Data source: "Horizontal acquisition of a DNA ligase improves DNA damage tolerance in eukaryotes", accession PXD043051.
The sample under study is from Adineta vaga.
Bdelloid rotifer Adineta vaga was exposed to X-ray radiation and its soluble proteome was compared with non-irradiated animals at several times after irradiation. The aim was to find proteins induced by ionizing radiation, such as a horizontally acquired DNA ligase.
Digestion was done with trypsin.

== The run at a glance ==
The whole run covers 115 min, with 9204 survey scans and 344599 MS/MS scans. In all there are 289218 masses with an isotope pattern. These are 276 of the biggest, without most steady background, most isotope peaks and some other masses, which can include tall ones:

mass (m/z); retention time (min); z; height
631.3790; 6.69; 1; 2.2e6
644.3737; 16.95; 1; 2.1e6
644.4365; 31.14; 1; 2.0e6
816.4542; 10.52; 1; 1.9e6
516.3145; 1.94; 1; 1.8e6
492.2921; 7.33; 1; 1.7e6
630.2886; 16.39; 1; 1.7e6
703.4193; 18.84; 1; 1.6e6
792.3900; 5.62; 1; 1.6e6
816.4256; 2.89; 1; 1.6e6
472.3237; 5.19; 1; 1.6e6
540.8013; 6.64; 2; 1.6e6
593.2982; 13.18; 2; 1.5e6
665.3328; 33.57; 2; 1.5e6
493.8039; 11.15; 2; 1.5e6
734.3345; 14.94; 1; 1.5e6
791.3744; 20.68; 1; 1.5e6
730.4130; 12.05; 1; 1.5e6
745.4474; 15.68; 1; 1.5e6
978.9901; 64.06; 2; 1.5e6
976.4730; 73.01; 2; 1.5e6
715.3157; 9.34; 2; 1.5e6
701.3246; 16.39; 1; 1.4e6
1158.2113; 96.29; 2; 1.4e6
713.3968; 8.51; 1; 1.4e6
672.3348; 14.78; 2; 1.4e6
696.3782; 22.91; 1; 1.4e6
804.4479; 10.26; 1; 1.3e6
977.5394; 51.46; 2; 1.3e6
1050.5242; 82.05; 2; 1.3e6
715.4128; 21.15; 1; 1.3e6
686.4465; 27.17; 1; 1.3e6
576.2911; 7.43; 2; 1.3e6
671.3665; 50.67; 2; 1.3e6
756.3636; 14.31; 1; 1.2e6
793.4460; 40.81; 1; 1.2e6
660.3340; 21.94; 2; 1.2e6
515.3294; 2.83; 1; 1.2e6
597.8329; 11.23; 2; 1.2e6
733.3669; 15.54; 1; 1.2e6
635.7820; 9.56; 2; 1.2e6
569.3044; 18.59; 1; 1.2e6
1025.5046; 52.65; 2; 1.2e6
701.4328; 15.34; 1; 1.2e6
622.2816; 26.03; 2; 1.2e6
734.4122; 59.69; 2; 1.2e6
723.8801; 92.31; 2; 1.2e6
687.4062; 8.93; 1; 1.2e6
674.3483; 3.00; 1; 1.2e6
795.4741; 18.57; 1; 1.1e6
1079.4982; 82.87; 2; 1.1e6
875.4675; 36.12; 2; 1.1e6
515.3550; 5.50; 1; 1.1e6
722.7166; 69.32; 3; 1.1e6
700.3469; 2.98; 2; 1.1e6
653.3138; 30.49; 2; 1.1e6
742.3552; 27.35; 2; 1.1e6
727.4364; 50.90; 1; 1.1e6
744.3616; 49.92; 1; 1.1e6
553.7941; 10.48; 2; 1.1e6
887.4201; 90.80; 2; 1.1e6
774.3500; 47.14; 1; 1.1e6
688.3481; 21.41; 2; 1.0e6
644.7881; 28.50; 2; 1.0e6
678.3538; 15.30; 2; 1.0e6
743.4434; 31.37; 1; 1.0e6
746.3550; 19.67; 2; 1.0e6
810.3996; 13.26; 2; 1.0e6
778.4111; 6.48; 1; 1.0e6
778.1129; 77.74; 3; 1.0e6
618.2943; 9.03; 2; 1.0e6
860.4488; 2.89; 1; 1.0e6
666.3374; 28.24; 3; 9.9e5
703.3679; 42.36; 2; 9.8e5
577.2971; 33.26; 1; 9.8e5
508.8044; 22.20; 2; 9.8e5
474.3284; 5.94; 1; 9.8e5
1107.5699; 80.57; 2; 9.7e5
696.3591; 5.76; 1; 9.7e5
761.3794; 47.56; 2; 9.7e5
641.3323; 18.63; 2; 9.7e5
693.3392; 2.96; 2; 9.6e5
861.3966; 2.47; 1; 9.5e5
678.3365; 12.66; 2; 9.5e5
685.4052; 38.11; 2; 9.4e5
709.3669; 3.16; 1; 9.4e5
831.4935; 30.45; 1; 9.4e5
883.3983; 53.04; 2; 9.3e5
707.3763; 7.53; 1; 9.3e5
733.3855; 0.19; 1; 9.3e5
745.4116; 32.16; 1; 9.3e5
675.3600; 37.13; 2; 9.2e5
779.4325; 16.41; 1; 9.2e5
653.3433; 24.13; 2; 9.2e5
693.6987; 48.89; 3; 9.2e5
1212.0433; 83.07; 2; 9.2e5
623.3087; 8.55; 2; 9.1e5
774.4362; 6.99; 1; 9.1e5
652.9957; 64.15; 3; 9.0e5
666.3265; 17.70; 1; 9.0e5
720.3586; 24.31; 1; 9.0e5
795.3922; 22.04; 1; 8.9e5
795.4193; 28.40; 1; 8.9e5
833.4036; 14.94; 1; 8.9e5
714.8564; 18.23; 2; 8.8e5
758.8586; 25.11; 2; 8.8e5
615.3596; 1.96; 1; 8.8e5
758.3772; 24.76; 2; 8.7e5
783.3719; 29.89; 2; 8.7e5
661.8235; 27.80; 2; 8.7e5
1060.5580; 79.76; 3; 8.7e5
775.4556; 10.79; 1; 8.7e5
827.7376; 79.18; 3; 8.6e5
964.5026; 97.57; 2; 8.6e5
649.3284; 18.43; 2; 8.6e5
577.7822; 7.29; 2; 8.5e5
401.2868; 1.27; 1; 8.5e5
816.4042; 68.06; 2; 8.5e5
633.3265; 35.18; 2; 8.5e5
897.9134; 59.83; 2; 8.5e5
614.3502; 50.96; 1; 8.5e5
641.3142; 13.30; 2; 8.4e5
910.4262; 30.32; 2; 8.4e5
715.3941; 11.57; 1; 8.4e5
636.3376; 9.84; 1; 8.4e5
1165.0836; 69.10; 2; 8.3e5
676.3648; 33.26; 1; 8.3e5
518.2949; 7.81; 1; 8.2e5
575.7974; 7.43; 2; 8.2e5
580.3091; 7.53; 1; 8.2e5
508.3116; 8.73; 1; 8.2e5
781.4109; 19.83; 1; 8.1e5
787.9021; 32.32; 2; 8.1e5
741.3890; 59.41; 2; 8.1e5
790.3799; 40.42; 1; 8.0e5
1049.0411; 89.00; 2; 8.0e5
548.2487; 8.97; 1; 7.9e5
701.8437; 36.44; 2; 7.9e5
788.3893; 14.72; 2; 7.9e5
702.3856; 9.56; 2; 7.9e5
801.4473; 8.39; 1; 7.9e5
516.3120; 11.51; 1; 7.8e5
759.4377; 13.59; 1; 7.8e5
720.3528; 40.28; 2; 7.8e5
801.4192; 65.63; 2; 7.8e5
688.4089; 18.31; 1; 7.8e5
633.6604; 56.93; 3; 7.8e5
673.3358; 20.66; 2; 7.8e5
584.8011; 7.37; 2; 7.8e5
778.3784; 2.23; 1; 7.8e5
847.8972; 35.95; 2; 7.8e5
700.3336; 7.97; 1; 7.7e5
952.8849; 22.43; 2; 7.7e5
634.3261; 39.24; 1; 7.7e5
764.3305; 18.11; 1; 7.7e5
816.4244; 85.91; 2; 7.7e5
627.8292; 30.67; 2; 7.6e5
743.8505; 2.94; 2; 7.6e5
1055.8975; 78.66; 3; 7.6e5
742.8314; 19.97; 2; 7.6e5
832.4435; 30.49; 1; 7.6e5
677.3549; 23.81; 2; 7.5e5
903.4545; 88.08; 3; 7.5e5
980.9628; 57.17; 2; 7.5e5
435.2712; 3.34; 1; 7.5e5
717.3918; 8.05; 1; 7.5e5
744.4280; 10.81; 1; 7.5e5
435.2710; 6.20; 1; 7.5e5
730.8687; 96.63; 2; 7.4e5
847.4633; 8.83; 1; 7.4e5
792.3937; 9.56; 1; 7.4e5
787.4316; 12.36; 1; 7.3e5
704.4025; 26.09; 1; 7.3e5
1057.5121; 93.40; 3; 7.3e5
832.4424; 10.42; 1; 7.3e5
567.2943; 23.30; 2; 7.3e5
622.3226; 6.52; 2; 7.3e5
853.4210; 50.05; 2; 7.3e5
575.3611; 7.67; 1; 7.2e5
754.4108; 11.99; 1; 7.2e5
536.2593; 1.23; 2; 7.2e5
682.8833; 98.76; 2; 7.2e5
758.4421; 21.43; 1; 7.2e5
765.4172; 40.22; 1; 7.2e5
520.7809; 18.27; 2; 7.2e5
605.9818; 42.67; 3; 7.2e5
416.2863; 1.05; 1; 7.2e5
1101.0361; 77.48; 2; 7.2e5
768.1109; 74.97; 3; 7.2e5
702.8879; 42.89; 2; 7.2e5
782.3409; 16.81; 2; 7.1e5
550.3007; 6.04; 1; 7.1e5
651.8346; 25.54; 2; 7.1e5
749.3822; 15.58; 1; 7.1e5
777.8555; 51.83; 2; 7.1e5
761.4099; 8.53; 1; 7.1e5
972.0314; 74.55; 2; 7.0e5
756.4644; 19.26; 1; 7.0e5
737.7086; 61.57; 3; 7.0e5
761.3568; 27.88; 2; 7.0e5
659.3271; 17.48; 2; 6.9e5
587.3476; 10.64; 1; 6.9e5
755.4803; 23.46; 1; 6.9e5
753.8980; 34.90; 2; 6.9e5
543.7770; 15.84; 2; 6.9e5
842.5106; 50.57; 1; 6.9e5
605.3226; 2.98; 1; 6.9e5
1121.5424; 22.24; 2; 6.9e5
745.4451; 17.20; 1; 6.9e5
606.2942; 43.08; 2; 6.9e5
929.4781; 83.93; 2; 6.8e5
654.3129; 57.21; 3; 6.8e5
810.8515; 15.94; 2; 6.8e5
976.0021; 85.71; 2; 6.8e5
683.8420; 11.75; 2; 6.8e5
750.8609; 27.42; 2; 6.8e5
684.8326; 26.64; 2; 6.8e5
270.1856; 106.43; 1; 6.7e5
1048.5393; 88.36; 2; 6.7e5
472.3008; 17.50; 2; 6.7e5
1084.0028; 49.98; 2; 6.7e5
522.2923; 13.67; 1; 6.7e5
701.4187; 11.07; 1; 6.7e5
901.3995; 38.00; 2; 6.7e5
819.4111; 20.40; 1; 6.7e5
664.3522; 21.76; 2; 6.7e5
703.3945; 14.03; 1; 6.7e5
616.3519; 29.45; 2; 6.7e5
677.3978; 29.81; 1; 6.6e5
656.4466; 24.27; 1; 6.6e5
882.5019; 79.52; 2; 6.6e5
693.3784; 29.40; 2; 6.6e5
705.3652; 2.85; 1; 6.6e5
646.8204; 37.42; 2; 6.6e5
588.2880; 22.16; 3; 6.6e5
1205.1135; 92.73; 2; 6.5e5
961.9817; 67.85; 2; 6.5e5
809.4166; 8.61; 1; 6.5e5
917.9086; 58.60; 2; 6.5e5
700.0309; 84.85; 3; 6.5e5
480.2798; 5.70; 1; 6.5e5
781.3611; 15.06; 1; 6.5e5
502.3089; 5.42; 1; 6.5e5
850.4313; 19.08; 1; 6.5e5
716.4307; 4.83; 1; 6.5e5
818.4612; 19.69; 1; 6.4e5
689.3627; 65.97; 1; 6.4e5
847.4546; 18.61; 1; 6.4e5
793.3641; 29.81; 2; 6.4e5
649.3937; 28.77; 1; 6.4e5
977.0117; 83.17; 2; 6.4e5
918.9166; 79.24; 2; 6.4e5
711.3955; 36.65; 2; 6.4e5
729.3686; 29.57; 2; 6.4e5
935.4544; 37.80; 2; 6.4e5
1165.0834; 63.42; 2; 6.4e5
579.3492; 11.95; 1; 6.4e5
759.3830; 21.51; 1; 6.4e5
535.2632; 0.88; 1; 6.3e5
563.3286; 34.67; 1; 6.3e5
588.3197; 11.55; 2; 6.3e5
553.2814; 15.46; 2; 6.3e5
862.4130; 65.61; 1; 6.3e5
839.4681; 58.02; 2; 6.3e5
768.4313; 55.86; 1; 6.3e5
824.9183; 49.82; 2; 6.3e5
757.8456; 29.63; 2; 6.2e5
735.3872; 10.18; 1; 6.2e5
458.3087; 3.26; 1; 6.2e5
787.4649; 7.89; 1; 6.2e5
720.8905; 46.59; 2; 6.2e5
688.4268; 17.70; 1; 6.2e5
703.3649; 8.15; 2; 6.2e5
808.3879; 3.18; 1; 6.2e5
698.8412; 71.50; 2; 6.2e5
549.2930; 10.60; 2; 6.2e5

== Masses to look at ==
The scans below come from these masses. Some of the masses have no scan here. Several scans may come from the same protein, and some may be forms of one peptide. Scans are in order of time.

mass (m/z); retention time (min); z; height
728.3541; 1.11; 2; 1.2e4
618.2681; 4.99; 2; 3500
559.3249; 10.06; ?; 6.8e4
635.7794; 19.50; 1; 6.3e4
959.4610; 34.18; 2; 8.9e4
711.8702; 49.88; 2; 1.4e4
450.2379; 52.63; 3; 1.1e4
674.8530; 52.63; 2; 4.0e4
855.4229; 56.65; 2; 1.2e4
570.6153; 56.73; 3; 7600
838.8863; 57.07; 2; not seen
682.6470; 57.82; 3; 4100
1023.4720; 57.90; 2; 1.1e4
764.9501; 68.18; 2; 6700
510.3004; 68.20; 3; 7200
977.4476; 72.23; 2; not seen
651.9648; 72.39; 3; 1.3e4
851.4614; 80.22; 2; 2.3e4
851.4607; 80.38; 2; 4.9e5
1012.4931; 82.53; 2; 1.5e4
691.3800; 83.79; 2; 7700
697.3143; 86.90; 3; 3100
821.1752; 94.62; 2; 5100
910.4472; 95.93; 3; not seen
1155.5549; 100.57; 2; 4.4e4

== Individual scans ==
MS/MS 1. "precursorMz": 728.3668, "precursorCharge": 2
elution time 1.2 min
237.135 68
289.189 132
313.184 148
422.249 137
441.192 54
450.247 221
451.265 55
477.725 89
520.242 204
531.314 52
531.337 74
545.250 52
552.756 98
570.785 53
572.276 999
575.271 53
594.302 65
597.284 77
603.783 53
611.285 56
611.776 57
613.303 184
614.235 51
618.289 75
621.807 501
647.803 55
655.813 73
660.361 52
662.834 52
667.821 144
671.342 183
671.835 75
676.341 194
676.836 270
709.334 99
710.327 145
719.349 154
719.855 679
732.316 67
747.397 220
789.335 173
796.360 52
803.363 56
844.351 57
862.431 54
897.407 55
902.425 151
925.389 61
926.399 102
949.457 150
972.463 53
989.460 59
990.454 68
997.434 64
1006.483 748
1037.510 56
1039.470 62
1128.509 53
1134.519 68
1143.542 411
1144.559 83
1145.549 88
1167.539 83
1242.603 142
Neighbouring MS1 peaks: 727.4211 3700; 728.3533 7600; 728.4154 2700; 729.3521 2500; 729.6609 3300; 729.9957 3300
Matched peaks: none made
Best candidate: no confident match

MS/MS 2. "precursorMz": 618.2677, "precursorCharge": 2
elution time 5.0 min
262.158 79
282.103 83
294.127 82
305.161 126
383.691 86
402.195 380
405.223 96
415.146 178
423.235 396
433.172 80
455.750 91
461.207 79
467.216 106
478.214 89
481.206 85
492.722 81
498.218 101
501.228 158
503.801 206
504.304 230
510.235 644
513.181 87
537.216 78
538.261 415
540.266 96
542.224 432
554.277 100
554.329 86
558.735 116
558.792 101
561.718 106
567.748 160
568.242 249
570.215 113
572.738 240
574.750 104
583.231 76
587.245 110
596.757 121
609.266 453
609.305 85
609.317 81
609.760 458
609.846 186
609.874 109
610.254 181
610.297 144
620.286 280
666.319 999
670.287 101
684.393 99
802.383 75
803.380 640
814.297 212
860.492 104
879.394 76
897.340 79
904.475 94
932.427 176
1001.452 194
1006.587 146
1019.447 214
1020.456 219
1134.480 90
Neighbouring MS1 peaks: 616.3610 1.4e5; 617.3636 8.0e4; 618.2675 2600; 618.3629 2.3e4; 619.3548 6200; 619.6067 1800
Matched peaks: 423.235 = y3; 538.261 = y4; 666.319 = y5; 803.380 = y6; 402.195 = y6(2+); 932.427 = y7; 1019.447 = y8; 510.235 = y8(2+); 1134.480 = y9; 567.748 = y9(2+); 570.215 = b5; 305.161 = y2-NH3; 405.223 = y3-H2O; 1001.452 = y8-H2O; 501.228 = y8-H2O(2+); 558.735 = y9-H2O(2+); 415.146 = b4-H2O; 542.224 = a5; 609.266 = precursor-H2O(2+); 609.760 = precursor-NH3(2+); 1020.456 = y8+i
Best candidate: TDSEHQDTFR (very high, 99%)
Protein: Uncharacterized protein (XAT740_LOCUS44300, A0A815YDG2, Adineta ricciae)

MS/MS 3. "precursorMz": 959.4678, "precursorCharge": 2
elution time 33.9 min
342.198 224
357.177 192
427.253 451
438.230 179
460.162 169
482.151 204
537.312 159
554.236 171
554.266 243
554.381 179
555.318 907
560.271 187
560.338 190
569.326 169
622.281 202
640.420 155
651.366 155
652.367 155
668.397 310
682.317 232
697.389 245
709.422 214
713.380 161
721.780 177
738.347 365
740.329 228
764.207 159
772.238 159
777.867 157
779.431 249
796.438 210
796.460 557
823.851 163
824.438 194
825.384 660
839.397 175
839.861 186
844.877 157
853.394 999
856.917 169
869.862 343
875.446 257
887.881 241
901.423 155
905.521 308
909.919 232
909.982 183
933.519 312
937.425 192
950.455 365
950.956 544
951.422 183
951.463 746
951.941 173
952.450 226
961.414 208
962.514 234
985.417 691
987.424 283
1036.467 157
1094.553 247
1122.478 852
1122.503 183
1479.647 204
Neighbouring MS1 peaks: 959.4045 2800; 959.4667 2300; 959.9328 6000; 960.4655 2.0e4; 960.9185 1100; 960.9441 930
Matched peaks: 738.347 = y6; 825.384 = y7; 985.417 = y8; 1122.478 = y9; 682.317 = y11(2+); 853.394 = y14(2+); 909.919 = y15(2+); 555.318 = b5; 668.397 = b6; 796.460 = b7; 933.519 = b8; 844.877 = y14-NH3(2+); 901.423 = y15-NH3(2+); 537.312 = b5-H2O; 651.366 = b6-NH3; 779.431 = b7-NH3; 905.521 = a8; 950.455 = precursor-H2O(2+); 950.956 = precursor-NH3(2+); 357.177 = int. DLQ; 951.463 = precursor-NH3(2+)+i
Best candidate: VLQVDLQHC(+57.02)SGSQYQR (very high, 99%)
Protein: Conserved oligomeric Golgi complex subunit 8 (OXD698_LOCUS10865, A0A818T925, Adineta steineri)

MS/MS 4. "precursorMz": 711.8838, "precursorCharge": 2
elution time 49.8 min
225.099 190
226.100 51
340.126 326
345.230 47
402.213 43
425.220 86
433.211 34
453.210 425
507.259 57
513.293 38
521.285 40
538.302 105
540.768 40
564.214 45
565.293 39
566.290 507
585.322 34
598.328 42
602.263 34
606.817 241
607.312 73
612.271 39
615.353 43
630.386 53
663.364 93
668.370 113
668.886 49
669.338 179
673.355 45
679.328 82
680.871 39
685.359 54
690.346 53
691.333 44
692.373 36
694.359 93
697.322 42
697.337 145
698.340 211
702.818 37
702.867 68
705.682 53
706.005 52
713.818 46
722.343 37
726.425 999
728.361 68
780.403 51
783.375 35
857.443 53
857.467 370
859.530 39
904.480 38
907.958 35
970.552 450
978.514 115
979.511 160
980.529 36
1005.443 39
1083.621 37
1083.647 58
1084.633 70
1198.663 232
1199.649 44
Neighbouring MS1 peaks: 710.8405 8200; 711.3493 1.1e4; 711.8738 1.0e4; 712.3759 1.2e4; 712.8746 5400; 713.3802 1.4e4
Matched peaks: 345.230 = y3; 726.425 = y7; 857.467 = y8; 970.552 = y9; 1198.663 = y11; 668.370 = y12(2+); 225.099 = b2; 453.210 = b4; 566.290 = b5; 697.337 = b6; 679.328 = b6-H2O; 538.302 = a5; 669.338 = a6; 702.867 = precursor-H2O(2+)
Best candidate: SHT(+27.99)VLMPGINGIR (high, 90%)
Protein: Uncharacterized protein (XAT740_LOCUS53785, A0A816E9J2, Adineta ricciae)

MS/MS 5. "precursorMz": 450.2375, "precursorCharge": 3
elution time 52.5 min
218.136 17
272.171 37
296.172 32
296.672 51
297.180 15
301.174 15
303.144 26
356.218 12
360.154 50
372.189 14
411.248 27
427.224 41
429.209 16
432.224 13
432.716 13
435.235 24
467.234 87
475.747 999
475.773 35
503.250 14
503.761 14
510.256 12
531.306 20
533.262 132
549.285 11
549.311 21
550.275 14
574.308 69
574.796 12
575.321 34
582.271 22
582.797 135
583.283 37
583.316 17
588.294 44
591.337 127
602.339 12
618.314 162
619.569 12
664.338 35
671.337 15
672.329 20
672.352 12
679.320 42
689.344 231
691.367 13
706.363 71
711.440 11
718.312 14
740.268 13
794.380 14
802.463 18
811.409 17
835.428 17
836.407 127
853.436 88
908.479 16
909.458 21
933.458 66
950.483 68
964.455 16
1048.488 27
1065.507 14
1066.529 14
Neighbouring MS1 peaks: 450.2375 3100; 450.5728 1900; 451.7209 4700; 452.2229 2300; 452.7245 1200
Matched peaks: 272.171 = y2; 591.337 = y4; 296.172 = y4(2+); 706.363 = y5; 853.436 = y6; 427.224 = y6(2+); 950.483 = y7; 475.747 = y7(2+); 1065.507 = y8; 533.262 = y8(2+); 582.797 = y9(2+); 618.314 = y10(2+); 411.248 = y3-NH3; 574.308 = y4-NH3; 689.344 = y5-NH3; 835.428 = y6-H2O; 836.407 = y6-NH3; 933.458 = y7-NH3; 467.234 = y7-NH3(2+); 1048.488 = y8-NH3; 360.154 = int. DPF; 582.271 = int. FDYR; 679.320 = int. PFDYR
Best candidate: LAVDPFDYRPR (very high, 99%)
Protein: Uncharacterized protein (XAT740_LOCUS53785, A0A816E9J2, Adineta ricciae)

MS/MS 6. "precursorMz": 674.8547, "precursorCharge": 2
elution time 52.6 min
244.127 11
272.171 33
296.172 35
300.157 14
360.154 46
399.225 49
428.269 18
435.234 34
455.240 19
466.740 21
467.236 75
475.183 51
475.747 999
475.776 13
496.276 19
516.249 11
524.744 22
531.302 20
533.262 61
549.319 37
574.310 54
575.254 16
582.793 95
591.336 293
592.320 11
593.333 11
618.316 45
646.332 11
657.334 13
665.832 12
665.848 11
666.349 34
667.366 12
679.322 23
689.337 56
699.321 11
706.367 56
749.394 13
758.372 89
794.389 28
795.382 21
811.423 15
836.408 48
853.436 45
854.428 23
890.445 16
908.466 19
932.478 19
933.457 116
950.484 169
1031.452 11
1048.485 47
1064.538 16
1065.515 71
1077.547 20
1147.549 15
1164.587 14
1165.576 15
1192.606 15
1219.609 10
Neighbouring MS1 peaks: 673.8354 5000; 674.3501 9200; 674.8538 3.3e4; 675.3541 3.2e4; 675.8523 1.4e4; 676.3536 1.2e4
The same neutral mass as scan 5, at another charge and at about the same time. Shared peaks include that scan's y5, y6, y7, y7(2+), y8, y8(2+), y9(2+) and y10(2+).
Matched peaks: 272.171 = y2; 428.269 = y3; 591.336 = y4; 706.367 = y5; 853.436 = y6; 950.484 = y7; 475.747 = y7(2+); 1065.515 = y8; 533.262 = y8(2+); 1164.587 = y9; 582.793 = y9(2+); 618.316 = y10(2+); 399.225 = b4; 496.276 = b5; 758.372 = b7; 1077.547 = b9; 574.310 = y4-NH3; 689.337 = y5-NH3; 836.408 = y6-NH3; 932.478 = y7-H2O; 933.457 = y7-NH3; 466.740 = y7-H2O(2+); 467.236 = y7-NH3(2+); 1048.485 = y8-NH3; 524.744 = y8-NH3(2+); 1147.549 = y9-NH3; 665.848 = precursor-H2O(2+); 666.349 = precursor-NH3(2+); 360.154 = int. DPF; 475.183 = int. DPFD; 679.322 = int. PFDYR
Best candidate: LAVDPFDYRPR (very high, 99%)
Protein: Uncharacterized protein (XAT740_LOCUS53785, A0A816E9J2, Adineta ricciae)

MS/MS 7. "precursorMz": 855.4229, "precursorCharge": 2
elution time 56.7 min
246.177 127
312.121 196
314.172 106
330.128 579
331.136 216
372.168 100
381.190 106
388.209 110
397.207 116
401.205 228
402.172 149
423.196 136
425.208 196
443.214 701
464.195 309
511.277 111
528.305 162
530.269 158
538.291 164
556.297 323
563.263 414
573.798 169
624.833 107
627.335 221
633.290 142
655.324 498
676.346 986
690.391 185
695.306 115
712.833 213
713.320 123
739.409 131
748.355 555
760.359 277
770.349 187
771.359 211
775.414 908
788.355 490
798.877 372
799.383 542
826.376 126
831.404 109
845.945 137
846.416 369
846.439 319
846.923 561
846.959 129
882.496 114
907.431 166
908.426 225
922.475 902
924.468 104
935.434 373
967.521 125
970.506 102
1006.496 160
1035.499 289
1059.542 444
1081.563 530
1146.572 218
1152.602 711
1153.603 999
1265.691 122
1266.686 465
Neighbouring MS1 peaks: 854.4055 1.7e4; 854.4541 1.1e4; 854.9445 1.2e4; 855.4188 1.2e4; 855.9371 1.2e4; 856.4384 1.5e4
Matched peaks: 464.195 = y3; 563.263 = y4; 676.346 = y5; 775.414 = y6; 922.475 = y7; 1059.542 = y8; 530.269 = y8(2+); 1146.572 = y9; 573.798 = y9(2+); 655.324 = y10(2+); 712.833 = y11(2+); 748.355 = y12(2+); 798.877 = y13(2+); 401.205 = b4; 788.355 = b7; 935.434 = b8; 633.290 = b6-H2O; 770.349 = b7-H2O; 760.359 = a7; 907.431 = a8; 846.416 = precursor-H2O(2+); 372.168 = int. SHF; 799.383 = y13(2+)+i; 846.923 = precursor-H2O(2+)+i
Best candidate: ITADYSHFVLVC(+57.02)ER (very high, 99%)
Protein: Xylose isomerase-like TIM barrel domain-containing protein (EDS130_LOCUS40232, A0A815QES1, Adineta ricciae)

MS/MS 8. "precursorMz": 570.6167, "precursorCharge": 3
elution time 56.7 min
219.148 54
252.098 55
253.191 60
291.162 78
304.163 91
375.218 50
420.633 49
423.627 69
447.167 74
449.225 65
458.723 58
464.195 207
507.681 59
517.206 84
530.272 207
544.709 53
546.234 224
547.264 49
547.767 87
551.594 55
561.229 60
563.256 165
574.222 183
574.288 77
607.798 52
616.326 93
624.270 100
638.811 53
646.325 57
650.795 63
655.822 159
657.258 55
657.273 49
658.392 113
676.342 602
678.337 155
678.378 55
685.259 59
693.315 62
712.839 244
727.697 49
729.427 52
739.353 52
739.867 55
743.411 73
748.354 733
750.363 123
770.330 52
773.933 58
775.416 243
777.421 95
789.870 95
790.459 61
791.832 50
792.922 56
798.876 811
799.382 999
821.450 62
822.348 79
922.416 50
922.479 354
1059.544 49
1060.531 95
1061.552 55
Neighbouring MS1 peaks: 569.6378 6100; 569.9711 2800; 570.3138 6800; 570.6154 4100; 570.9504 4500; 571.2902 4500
Same neutral mass as scan 7, at another charge and at about the same time. The peaks in common include scan 7's y5, y6, y7, y8, y8(2+), y11(2+), y12(2+) and y13(2+).
Matched peaks: 304.163 = y2; 464.195 = y3; 563.256 = y4; 676.342 = y5; 775.416 = y6; 922.479 = y7; 1059.544 = y8; 530.272 = y8(2+); 712.839 = y11(2+); 748.354 = y12(2+); 798.876 = y13(2+); 574.288 = b10(2+); 447.167 = y3-NH3; 546.234 = y4-NH3; 646.325 = y10-H2O(2+); 739.353 = y12-H2O(2+); 789.870 = y13-H2O(2+); 799.382 = y13(2+)+i
Best candidate: ITADYSHFVLVC(+57.02)ER (very high, 99%)
Protein: Xylose isomerase-like TIM barrel domain-containing protein (EDS130_LOCUS40232, A0A815QES1, Adineta ricciae)

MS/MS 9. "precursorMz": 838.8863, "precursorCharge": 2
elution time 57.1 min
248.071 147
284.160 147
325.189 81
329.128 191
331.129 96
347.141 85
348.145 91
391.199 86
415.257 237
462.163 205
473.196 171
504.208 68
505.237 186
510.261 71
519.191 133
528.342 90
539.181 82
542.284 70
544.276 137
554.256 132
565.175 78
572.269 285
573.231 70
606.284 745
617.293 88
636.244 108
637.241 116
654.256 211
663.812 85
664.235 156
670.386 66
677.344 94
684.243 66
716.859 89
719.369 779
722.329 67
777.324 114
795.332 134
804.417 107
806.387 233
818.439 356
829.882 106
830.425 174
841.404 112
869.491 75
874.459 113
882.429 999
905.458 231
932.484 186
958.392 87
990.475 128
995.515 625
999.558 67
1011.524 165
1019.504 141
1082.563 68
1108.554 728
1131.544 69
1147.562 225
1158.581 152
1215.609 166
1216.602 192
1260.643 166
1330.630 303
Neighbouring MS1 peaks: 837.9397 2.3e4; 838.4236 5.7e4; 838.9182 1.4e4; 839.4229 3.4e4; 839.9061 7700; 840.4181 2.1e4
Matched peaks: 391.199 = y3; 505.237 = y4; 606.284 = y5; 719.369 = y6; 882.429 = y7; 995.515 = y8; 1158.581 = y9; 1215.609 = y10; 1330.630 = y11; 248.071 = b2; 347.141 = b3; 462.163 = b4; 519.191 = b5; 795.332 = b7; 958.392 = b8; 329.128 = b3-H2O; 664.235 = b6-H2O; 777.324 = b7-H2O; 829.882 = precursor-H2O(2+); 1216.602 = y10+i
Best candidate: C(+57.02)SVDGYLYLTNTDR (very high, 99%)
Protein: Uncharacterized protein (XAT740_LOCUS53785, A0A816E9J2, Adineta ricciae)

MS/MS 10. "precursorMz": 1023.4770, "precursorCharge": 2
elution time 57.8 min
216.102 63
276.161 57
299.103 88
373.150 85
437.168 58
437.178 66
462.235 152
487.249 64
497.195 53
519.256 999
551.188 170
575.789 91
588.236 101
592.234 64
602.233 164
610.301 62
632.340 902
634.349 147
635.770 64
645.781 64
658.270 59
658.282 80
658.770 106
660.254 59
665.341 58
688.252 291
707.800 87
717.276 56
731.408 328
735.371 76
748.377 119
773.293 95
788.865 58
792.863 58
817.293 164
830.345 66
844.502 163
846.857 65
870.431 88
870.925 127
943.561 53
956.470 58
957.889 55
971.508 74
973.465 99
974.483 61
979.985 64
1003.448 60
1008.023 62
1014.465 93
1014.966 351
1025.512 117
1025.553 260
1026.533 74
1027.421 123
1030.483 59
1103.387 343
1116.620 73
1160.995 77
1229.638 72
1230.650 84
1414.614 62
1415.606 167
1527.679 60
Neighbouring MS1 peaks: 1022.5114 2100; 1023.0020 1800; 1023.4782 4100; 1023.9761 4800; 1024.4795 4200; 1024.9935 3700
Matched peaks: 462.235 = y3; 519.256 = y4; 632.340 = y5; 731.408 = y6; 844.502 = y7; 943.561 = y8; 1229.638 = y11; 748.377 = y13(2+); 551.188 = b4; 688.252 = b5; 817.293 = b6; 1103.387 = b9; 658.270 = b11(2+); 1414.614 = b12; 707.800 = b12(2+); 1527.679 = b13; 792.863 = b14(2+); 660.254 = a5; 1014.465 = precursor-H2O(2+); 1014.966 = precursor-NH3(2+); 373.150 = int. GWE; 1230.650 = y11+i
Best candidate: FC(+57.02)QDHENGDVLVIGWEK (very high, 99%)
Protein: Uncharacterized protein (XAT740_LOCUS44300, A0A815YDG2, Adineta ricciae)

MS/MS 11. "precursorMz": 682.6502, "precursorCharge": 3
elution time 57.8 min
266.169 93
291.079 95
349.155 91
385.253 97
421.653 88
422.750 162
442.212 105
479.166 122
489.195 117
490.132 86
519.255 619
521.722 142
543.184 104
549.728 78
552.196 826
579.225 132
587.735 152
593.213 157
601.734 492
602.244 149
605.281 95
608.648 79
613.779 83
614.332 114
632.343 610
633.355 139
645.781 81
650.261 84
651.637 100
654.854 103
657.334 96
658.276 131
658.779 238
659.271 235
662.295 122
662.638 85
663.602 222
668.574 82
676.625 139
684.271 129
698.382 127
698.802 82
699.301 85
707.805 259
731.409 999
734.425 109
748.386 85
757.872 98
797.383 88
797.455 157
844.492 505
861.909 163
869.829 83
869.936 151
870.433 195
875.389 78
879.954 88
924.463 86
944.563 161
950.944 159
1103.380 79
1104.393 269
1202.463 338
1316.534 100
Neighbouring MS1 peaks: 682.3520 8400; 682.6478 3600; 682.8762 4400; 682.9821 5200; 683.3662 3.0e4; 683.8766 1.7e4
The same neutral mass as scan 10, at another charge and at about the same time. Recurring here: scan 10's b9, b11(2+), b12(2+), y4, y5, y6, y7 and y13(2+).
Matched peaks: 519.255 = y4; 632.343 = y5; 731.409 = y6; 844.492 = y7; 422.750 = y7(2+); 748.386 = y13(2+); 869.936 = y15(2+); 1103.380 = b9; 552.196 = b9(2+); 1202.463 = b10; 601.734 = b10(2+); 658.276 = b11(2+); 707.805 = b12(2+); 614.332 = y5-H2O; 797.383 = y14-NH3(2+); 543.184 = b9-H2O(2+); 593.213 = b10-NH3(2+); 698.802 = b12-H2O(2+); 699.301 = b12-NH3(2+); 870.433 = y15(2+)+i
Best candidate: FC(+57.02)QDHENGDVLVIGWEK (high, 90%)
Protein: Uncharacterized protein (XAT740_LOCUS44300, A0A815YDG2, Adineta ricciae)

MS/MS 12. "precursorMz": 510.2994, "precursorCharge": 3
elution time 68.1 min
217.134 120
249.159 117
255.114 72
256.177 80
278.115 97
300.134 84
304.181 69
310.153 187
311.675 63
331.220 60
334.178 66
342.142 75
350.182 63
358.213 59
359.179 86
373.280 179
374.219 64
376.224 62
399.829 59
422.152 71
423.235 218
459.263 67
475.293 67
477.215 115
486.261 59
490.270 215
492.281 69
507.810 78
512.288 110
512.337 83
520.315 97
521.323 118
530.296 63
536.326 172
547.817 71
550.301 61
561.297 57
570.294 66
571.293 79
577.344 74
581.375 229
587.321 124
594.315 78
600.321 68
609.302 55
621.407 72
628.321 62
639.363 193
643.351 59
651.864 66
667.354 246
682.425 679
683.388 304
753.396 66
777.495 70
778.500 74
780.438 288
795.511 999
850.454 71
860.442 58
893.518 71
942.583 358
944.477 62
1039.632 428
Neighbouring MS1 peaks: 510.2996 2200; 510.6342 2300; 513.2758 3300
Matched peaks: 373.280 = y3; 581.375 = y5; 682.425 = y6; 795.511 = y7; 942.583 = y8; 1039.632 = y9; 520.315 = y9(2+); 577.344 = y10(2+); 376.224 = b3; 490.270 = b4; 587.321 = b5; 777.495 = y7-H2O; 358.213 = b3-H2O; 570.294 = b5-NH3; 683.388 = b12-NH3(2+); 278.115 = int. YN; 310.153 = int. TAH; 423.235 = int. ITAH; 459.263 = int. PFIT; 530.296 = int. PFITA; 667.354 = int. PFITAH
Best candidate: VLYNPFITAHLIK (very high, 99%)
Protein: Xylose isomerase-like TIM barrel domain-containing protein (EDS130_LOCUS40232, A0A815QES1, Adineta ricciae)

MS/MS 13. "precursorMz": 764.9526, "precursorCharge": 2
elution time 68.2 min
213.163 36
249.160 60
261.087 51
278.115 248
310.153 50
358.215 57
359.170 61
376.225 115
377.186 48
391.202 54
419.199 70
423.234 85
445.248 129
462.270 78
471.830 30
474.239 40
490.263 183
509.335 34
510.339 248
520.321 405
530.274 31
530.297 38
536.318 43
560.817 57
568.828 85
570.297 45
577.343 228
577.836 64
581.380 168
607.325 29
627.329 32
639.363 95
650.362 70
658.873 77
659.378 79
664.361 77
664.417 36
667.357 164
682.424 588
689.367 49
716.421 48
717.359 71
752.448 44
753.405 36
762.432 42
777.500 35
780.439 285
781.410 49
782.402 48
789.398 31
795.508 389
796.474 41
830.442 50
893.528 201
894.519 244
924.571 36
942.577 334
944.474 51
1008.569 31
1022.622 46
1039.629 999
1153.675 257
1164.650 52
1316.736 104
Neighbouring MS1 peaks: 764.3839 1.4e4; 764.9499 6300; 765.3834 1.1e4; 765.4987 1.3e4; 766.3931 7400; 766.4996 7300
Same neutral mass as scan 12, at another charge and at about the same time. The peaks in common include that scan's b4, y5, y6, y7, y8, y9, y9(2+) and y10(2+).
Matched peaks: 510.339 = y4; 581.380 = y5; 682.424 = y6; 795.508 = y7; 942.577 = y8; 1039.629 = y9; 520.321 = y9(2+); 1153.675 = y10; 577.343 = y10(2+); 1316.736 = y11; 658.873 = y11(2+); 213.163 = b2; 376.225 = b3; 490.263 = b4; 664.417 = y6-H2O; 777.500 = y7-H2O; 924.571 = y8-H2O; 568.828 = y10-NH3(2+); 650.362 = y11-NH3(2+); 358.215 = b3-H2O; 570.297 = b5-NH3; 717.359 = b6-NH3; 830.442 = b7-NH3; 462.270 = a4; 278.115 = int. YN; 310.153 = int. TAH; 359.170 = int. NPF; 423.234 = int. ITAH; 530.297 = int. PFITA; 667.357 = int. PFITAH; 659.378 = y11(2+)+i
Best candidate: VLYNPFITAHLIK (very high, 99%)
Protein: Xylose isomerase-like TIM barrel domain-containing protein (EDS130_LOCUS40232, A0A815QES1, Adineta ricciae)

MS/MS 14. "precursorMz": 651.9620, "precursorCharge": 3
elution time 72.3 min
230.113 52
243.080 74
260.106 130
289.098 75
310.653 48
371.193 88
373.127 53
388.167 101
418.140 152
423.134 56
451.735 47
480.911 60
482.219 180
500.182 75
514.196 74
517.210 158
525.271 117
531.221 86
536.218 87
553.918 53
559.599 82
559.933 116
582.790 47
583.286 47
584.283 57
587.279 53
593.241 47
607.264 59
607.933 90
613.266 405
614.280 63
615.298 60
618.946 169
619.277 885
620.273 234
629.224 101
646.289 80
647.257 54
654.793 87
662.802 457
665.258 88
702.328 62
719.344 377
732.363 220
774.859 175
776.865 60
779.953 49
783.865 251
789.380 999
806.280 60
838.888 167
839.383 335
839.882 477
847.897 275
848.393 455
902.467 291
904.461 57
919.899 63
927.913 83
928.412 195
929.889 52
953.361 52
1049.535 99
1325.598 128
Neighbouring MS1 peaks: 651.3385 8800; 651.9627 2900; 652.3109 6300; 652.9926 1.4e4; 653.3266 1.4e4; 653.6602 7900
Matched peaks: 482.219 = y3; 619.277 = y4; 732.363 = y5; 789.380 = y6; 902.467 = y7; 451.735 = y7(2+); 1049.535 = y8; 525.271 = y8(2+); 582.790 = y9(2+); 662.802 = y10(2+); 719.344 = y11(2+); 783.865 = y12(2+); 847.897 = y13(2+); 927.913 = y14(2+); 618.946 = y14(3+); 260.106 = b2; 388.167 = b3; 517.210 = b4; 774.859 = y12-H2O(2+); 838.888 = y13-H2O(2+); 839.383 = y13-NH3(2+); 500.182 = b4-NH3; 613.266 = b5-NH3; 646.289 = precursor-NH3(3+); 289.098 = int. C(+57.02)Q; 371.193 = int. QEL; 418.140 = int. C(+57.02)QE; 423.134 = int. C(+57.02)DF; 531.221 = int. C(+57.02)QEL; 536.218 = int. LC(+57.02)DF; 839.882 = y13-NH3(2+)+i; 848.393 = y13(2+)+i
Best candidate: VC(+57.02)QELC(+57.02)DFLGIHC(+57.02)FR (very high, 99%)
Protein: diacylglycerol cholinephosphotransferase (EDS130_LOCUS8359, A0A813XZJ3, Adineta ricciae)

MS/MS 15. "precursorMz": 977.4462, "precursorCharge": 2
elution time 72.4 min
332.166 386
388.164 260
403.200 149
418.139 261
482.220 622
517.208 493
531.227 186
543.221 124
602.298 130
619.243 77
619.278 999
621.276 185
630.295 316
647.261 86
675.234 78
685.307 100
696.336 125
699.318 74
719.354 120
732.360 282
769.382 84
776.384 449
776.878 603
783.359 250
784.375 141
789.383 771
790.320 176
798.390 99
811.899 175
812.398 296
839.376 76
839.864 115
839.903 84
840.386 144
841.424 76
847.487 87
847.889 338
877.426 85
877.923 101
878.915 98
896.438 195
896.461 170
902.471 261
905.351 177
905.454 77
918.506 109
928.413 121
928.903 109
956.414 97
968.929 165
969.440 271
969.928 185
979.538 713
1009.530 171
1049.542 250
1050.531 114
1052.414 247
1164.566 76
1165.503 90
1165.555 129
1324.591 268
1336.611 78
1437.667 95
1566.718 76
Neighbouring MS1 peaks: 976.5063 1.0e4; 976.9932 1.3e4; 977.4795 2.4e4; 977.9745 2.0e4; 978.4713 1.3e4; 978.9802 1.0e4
Same neutral mass as scan 14, at another charge and at about the same time. Recurring here: scan 14's y3, y4, y5, y6, y7, y8, y11(2+) and y13(2+).
Matched peaks: 482.220 = y3; 619.278 = y4; 732.360 = y5; 789.383 = y6; 902.471 = y7; 1049.542 = y8; 1164.566 = y9; 1324.591 = y10; 1437.667 = y11; 719.354 = y11(2+); 1566.718 = y12; 847.889 = y13(2+); 388.164 = b3; 517.208 = b4; 630.295 = b5; 790.320 = b6; 905.351 = b7; 1052.414 = b8; 1165.503 = b9; 839.376 = y13-NH3(2+); 602.298 = a5; 968.929 = precursor-NH3(2+); 418.139 = int. C(+57.02)QE; 531.227 = int. C(+57.02)QEL
Best candidate: VC(+57.02)QELC(+57.02)DFLGIHC(+57.02)FR (very high, 99%)
Protein: diacylglycerol cholinephosphotransferase (EDS130_LOCUS8359, A0A813XZJ3, Adineta ricciae)

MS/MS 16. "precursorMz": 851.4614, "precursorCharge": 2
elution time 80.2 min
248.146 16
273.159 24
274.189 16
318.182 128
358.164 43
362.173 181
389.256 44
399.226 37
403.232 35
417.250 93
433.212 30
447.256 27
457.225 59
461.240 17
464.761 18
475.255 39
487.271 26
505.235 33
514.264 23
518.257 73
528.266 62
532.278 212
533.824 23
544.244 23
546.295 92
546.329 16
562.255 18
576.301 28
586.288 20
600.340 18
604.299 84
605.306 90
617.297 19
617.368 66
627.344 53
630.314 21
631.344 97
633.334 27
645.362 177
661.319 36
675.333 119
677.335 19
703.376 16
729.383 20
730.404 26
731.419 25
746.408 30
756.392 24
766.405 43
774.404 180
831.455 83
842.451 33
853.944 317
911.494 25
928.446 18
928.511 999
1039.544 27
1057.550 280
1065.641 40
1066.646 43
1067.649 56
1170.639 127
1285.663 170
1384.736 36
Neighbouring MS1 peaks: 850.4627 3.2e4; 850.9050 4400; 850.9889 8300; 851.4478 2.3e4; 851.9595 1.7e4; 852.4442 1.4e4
Matched peaks: 274.189 = y2; 403.232 = y3; 518.257 = y4; 631.344 = y5; 730.404 = y6; 831.455 = y7; 928.511 = y8; 464.761 = y8(2+); 1057.550 = y9; 1170.639 = y10; 1285.663 = y11; 1384.736 = y12; 766.405 = y13(2+); 318.182 = b3; 417.250 = b4; 532.278 = b5; 645.362 = b6; 774.404 = b7; 911.494 = y8-NH3; 1039.544 = y9-H2O; 514.264 = b5-H2O; 627.344 = b6-H2O; 756.392 = b7-H2O; 389.256 = a4; 617.368 = a6; 746.408 = a7; 842.451 = precursor-H2O(2+); 358.164 = int. DLE; 362.173 = int. FVD; 461.240 = int. VFVD; 475.255 = int. FVDL
Best candidate: AVFVDLEPTVIDEVR (high, 90%)
Protein: Tubulin alpha chain (EDS130_LOCUS11318, A0A814BVU2, Adineta ricciae)

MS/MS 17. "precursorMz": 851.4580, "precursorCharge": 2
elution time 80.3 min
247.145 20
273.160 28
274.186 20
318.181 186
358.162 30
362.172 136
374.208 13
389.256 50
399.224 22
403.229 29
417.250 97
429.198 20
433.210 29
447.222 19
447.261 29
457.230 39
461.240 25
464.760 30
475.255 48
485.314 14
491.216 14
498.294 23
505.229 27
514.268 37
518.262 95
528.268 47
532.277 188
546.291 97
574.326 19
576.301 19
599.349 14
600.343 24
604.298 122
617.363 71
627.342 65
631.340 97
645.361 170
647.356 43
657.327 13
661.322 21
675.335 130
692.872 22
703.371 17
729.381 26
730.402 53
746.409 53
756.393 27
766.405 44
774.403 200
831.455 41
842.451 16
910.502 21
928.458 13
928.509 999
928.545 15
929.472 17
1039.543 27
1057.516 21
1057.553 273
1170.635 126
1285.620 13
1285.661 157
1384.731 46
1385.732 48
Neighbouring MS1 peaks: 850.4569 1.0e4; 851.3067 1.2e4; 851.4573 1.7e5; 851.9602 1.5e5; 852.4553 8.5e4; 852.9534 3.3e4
The same precursor as scan 16 and at about the same time. Shared peaks include scan 16's y7, y8, y8(2+), y9, y10, y11, y12 and y13(2+).
Matched peaks: 274.186 = y2; 403.229 = y3; 631.340 = y5; 730.402 = y6; 831.455 = y7; 928.509 = y8; 464.760 = y8(2+); 1057.553 = y9; 1170.635 = y10; 1285.661 = y11; 1384.731 = y12; 692.872 = y12(2+); 766.405 = y13(2+); 318.181 = b3; 417.250 = b4; 532.277 = b5; 645.361 = b6; 774.403 = b7; 910.502 = y8-H2O; 1039.543 = y9-H2O; 514.268 = b5-H2O; 756.393 = b7-H2O; 389.256 = a4; 617.363 = a6; 746.409 = a7; 842.451 = precursor-H2O(2+); 247.145 = int. VF; 358.162 = int. DLE; 362.172 = int. FVD; 457.230 = int. VDLE; 461.240 = int. VFVD; 475.255 = int. FVDL; 1385.732 = y12+i
Best candidate: AVFVDLEPTVIDEVR (high, 90%)
Protein: Tubulin alpha chain (EDS130_LOCUS11318, A0A814BVU2, Adineta ricciae)

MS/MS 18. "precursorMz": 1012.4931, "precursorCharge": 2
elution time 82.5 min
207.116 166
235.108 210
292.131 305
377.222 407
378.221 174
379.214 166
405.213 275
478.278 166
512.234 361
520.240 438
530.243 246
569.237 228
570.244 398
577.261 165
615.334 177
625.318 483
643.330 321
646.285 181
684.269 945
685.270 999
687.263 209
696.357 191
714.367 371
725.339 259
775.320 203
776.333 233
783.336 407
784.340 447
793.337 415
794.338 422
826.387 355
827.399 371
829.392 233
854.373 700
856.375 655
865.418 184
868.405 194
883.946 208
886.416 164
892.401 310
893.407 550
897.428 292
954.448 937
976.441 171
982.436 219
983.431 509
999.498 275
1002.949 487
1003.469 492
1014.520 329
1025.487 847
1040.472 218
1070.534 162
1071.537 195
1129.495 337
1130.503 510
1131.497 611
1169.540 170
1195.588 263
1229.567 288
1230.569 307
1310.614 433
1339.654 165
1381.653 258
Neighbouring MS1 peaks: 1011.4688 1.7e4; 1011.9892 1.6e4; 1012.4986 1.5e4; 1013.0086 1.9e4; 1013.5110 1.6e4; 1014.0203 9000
Matched peaks: 478.278 = y4; 725.339 = y6; 826.387 = y7; 897.428 = y8; 954.448 = y9; 1025.487 = y10; 1195.588 = y12; 1310.614 = y13; 1381.653 = y14; 530.243 = b5; 643.330 = b6; 714.367 = b7; 829.392 = b8; 886.416 = b9; 999.498 = b10; 1070.534 = b11; 512.234 = b5-H2O; 625.318 = b6-H2O; 696.357 = b7-H2O; 868.405 = b9-H2O; 615.334 = a6; 1071.537 = b11+i
Best candidate: EEIGTLADGLAGATSC(+57.02)VFGR (very high, 99%)
Protein: Uncharacterized protein (XAT740_LOCUS53785, A0A816E9J2, Adineta ricciae)
Likely interfering peptide: AYGLDGSEVFQAVDC(+57.02)FDK (2+), giving 235.108 = b2; 292.131 = b3; 405.213 = b4; 520.240 = b5; 569.237 = y4; 577.261 = b6; 684.269 = y5; 783.336 = y6; 793.337 = b8; 854.373 = y7; 892.401 = b9; 982.436 = y8; 1129.495 = y9

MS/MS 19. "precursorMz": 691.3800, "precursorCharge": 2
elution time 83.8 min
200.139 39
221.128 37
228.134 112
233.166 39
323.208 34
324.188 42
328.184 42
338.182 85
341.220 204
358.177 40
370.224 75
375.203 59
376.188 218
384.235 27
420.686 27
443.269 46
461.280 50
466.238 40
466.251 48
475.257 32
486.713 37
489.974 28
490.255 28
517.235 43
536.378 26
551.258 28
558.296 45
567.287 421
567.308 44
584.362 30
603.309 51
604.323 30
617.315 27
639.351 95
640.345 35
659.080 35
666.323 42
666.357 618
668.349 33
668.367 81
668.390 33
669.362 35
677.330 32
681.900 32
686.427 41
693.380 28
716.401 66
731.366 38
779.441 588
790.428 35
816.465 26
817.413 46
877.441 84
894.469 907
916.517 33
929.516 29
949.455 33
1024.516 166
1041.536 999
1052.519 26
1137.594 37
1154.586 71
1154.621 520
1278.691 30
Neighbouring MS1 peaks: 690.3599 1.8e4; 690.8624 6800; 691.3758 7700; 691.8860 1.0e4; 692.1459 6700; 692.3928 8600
Matched peaks: 338.182 = y2; 466.238 = y3; 567.287 = y4; 666.357 = y5; 779.441 = y6; 894.469 = y7; 1041.536 = y8; 1154.621 = y9; 228.134 = b2; 341.220 = b3; 603.309 = b5; 716.401 = b6; 916.517 = b8; 877.441 = y7-NH3; 1024.516 = y8-NH3; 1137.594 = y9-NH3; 323.208 = b3-H2O; 324.188 = b3-NH3; 200.139 = a2; 328.184 = int. DIV; 376.188 = int. LFD; 475.257 = int. FDIV
Best candidate: NILFDIVTQYR (very high, 99%)
Protein: Conserved oligomeric Golgi complex subunit 8 (OXD698_LOCUS10865, A0A818T925, Adineta steineri)

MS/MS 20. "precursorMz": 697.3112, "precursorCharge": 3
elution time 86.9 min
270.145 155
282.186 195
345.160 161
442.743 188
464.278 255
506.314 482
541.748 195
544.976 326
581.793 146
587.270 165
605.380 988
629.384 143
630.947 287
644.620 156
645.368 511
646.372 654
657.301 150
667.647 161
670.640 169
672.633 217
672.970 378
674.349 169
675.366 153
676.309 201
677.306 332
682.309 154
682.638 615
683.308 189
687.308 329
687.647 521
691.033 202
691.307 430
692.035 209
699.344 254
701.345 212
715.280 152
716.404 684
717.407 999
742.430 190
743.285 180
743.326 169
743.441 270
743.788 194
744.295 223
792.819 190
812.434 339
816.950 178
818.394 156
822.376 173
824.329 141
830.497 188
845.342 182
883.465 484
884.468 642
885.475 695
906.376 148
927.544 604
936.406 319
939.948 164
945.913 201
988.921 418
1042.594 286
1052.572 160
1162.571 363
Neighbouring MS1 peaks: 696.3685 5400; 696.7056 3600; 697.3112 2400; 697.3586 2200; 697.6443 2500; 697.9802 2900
Matched peaks: none made
Best candidate: unknown
Seems to contain ions of: HYGIDILAYNPLAGGVLSGR (3+), giving 645.368 = y7; 699.344 = b6; 716.404 = y8; 812.434 = b7; 883.465 = b8

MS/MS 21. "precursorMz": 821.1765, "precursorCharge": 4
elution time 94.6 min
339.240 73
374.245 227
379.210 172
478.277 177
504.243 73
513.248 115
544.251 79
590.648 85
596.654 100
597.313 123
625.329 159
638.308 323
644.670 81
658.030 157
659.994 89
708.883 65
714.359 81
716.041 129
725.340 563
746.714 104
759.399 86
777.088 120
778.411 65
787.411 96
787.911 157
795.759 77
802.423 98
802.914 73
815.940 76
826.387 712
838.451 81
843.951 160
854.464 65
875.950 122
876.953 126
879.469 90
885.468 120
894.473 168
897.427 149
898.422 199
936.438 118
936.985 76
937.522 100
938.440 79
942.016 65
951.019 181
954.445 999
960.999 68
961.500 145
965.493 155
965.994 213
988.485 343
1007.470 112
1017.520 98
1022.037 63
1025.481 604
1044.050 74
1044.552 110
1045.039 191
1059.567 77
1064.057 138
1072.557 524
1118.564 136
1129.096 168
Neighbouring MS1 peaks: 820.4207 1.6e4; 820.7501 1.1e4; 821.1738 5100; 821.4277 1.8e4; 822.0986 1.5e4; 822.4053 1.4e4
Matched peaks: 379.210 = y3; 478.277 = y4; 638.308 = y5; 725.340 = y6; 826.387 = y7; 897.427 = y8; 954.445 = y9; 1025.481 = y10; 513.248 = y10(2+); 854.464 = b8; 1017.520 = b9; 843.951 = b15(2+); 894.473 = b16(2+); 596.654 = b16(3+); 951.019 = b17(2+); 658.030 = b18(3+); 1044.050 = b19(2+); 1072.557 = b20(2+); 1129.096 = b21(2+); 795.759 = b23(3+); 936.438 = y9-H2O; 1007.470 = y10-H2O; 504.243 = y10-H2O(2+); 885.468 = b16-H2O(2+); 942.016 = b17-H2O(2+); 1064.057 = b20-NH3(2+); 1044.552 = b19(2+)+i
Best candidate: LTPVKD(+14.02)GEYLKEEIGTLADGLAGATSC(+57.02)VFGR (low, 45%); alternatively LTPVKDGE(+14.02)YLKEEIGTLADGLAGATSC(+57.02)VFGR (very low, 30%); alternatively LTPVK(+14.02)DGEYLKEEIGTLADGLAGATSC(+57.02)VFGR (very low, 10%)
The peaks do not settle the modification site.
Protein: Uncharacterized protein (XAT740_LOCUS53785, A0A816E9J2, Adineta ricciae)

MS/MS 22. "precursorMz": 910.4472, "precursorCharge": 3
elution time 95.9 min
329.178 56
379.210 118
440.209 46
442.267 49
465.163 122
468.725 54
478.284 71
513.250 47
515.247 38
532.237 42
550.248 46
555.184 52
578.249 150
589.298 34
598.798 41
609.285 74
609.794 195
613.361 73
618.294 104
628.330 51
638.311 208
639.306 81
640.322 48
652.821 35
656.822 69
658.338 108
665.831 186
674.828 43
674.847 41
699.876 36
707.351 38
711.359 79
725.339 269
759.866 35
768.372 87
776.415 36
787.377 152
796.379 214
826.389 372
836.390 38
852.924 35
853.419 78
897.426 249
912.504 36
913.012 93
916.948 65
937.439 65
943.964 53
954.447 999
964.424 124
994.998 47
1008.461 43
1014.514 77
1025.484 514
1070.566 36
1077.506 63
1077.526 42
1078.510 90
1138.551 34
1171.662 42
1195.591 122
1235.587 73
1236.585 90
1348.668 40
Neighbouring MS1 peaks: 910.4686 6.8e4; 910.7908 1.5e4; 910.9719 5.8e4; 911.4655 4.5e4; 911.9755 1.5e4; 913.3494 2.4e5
Against scan 18, the neutral mass is about 705.35 Da heavier. Shared peaks include that scan's y4, y6, y7, y8, y9, y10 and y12. Moved by the same mass: that scan's b5 to 1235.587 (b11 here), b6 to 1348.668 (b12 here).
Matched peaks: 379.210 = y3; 478.284 = y4; 638.311 = y5; 725.339 = y6; 826.389 = y7; 897.426 = y8; 954.447 = y9; 1025.484 = y10; 513.250 = y10(2+); 1138.551 = y11; 1195.591 = y12; 465.163 = b4; 578.249 = b5; 964.424 = b8; 1077.506 = b9; 1235.587 = b11; 618.294 = b11(2+); 1348.668 = b12; 674.828 = b12(2+); 796.379 = b15(2+); 852.924 = b16(2+); 916.948 = b18(2+); 440.209 = y8-H2O(2+); 468.725 = y9-H2O(2+); 1008.461 = y10-NH3; 589.298 = y12-H2O(2+); 609.285 = b11-H2O(2+); 665.831 = b12-H2O(2+); 787.377 = b15-H2O(2+); 943.964 = b19-NH3(2+); 550.248 = a5; 1236.585 = b11+i
Best candidate: DGEYLKEEIGTLADGLAGATSC(+57.02)VFGR (very high, 99%)
Protein: Uncharacterized protein (XAT740_LOCUS53785, A0A816E9J2, Adineta ricciae)

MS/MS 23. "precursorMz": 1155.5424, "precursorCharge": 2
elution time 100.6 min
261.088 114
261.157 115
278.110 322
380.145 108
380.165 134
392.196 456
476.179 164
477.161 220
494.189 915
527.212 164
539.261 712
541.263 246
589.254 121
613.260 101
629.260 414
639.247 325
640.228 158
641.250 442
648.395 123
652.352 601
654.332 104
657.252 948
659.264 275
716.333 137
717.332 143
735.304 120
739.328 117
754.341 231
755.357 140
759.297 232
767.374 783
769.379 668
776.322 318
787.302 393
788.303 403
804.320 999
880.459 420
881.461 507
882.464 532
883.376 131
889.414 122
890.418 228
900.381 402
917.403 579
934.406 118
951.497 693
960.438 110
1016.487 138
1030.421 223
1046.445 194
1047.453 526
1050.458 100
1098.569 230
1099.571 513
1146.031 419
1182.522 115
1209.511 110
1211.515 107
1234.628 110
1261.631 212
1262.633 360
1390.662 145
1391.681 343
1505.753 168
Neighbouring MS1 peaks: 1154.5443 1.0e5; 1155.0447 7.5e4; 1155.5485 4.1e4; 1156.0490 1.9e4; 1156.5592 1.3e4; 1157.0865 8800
Matched peaks: none made
Best candidate: not identified
Seems to contain ions of: YNTDYFIEYFALDLFMNK (2+), giving 261.157 = y2; 392.196 = y3; 494.189 = b4; 539.261 = y4; 652.352 = y5; 657.252 = b5; 767.374 = y6; 804.320 = b6; 880.459 = y7; 917.403 = b7; 951.497 = y8; 1046.445 = b8; 1098.569 = y9; 1209.511 = b9; 1261.631 = y10; 1390.662 = y11

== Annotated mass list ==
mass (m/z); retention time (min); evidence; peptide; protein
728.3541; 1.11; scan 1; unknown; -
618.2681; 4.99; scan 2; TDSEHQDTFR; Uncharacterized protein (A0A815YDG2)
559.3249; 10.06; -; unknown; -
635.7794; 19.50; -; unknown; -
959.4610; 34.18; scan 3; VLQVDLQHC(+57.02)SGSQYQR; Conserved oligomeric Golgi complex subunit 8 (A0A818T925)
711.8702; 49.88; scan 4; SHT(+27.99)VLMPGINGIR; Uncharacterized protein (A0A816E9J2)
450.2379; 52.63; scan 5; LAVDPFDYRPR; Uncharacterized protein (A0A816E9J2)
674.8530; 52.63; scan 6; LAVDPFDYRPR; Uncharacterized protein (A0A816E9J2)
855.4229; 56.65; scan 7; ITADYSHFVLVC(+57.02)ER; Xylose isomerase-like TIM barrel domain-containing protein (A0A815QES1)
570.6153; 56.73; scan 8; ITADYSHFVLVC(+57.02)ER; Xylose isomerase-like TIM barrel domain-containing protein (A0A815QES1)
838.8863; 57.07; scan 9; C(+57.02)SVDGYLYLTNTDR; Uncharacterized protein (A0A816E9J2)
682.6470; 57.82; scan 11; FC(+57.02)QDHENGDVLVIGWEK; Uncharacterized protein (A0A815YDG2)
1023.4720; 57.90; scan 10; FC(+57.02)QDHENGDVLVIGWEK; Uncharacterized protein (A0A815YDG2)
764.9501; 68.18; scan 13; VLYNPFITAHLIK; Xylose isomerase-like TIM barrel domain-containing protein (A0A815QES1)
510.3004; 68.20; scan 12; VLYNPFITAHLIK; Xylose isomerase-like TIM barrel domain-containing protein (A0A815QES1)
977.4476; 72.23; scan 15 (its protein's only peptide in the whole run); VC(+57.02)QELC(+57.02)DFLGIHC(+57.02)FR; diacylglycerol cholinephosphotransferase (A0A813XZJ3) (rests on one peptide)
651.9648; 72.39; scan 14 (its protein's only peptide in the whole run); VC(+57.02)QELC(+57.02)DFLGIHC(+57.02)FR; diacylglycerol cholinephosphotransferase (A0A813XZJ3) (rests on one peptide)
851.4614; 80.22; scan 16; AVFVDLEPTVIDEVR; Tubulin alpha chain (A0A814BVU2)
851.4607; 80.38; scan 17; AVFVDLEPTVIDEVR; Tubulin alpha chain (A0A814BVU2)
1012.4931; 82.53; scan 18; EEIGTLADGLAGATSC(+57.02)VFGR; Uncharacterized protein (A0A816E9J2)
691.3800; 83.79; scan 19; NILFDIVTQYR; Conserved oligomeric Golgi complex subunit 8 (A0A818T925)
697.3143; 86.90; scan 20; unknown; -
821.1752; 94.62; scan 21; LTPVKD(+14.02)GEYLKEEIGTLADGLAGATSC(+57.02)VFGR (site uncertain); Uncharacterized protein (A0A816E9J2)
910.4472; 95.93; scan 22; DGEYLKEEIGTLADGLAGATSC(+57.02)VFGR; Uncharacterized protein (A0A816E9J2)
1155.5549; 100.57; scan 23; unknown; -

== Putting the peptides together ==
- Scans 2, 10 and 11: 2 peptides of Uncharacterized protein (XAT740_LOCUS44300, A0A815YDG2, Adineta ricciae). These scans cover residues 234-243 and 518-534 of its 550 residues.
- Scans 3 and 19: 2 peptides of Conserved oligomeric Golgi complex subunit 8 (OXD698_LOCUS10865, A0A818T925, Adineta steineri). These scans cover residues 282-292 and 332-347 of its 622 residues.
- Scans 4, 5, 6, 9, 18, 21 and 22: 6 peptides of Uncharacterized protein (XAT740_LOCUS53785, A0A816E9J2, Adineta ricciae). These scans cover residues 196-208, 210-223, 229-239 and 275-305 of its 337 residues.
- Scans 7, 8, 12 and 13: 2 peptides of Xylose isomerase-like TIM barrel domain-containing protein (EDS130_LOCUS40232, A0A815QES1, Adineta ricciae). These scans cover residues 152-164 and 171-184 of its 290 residues.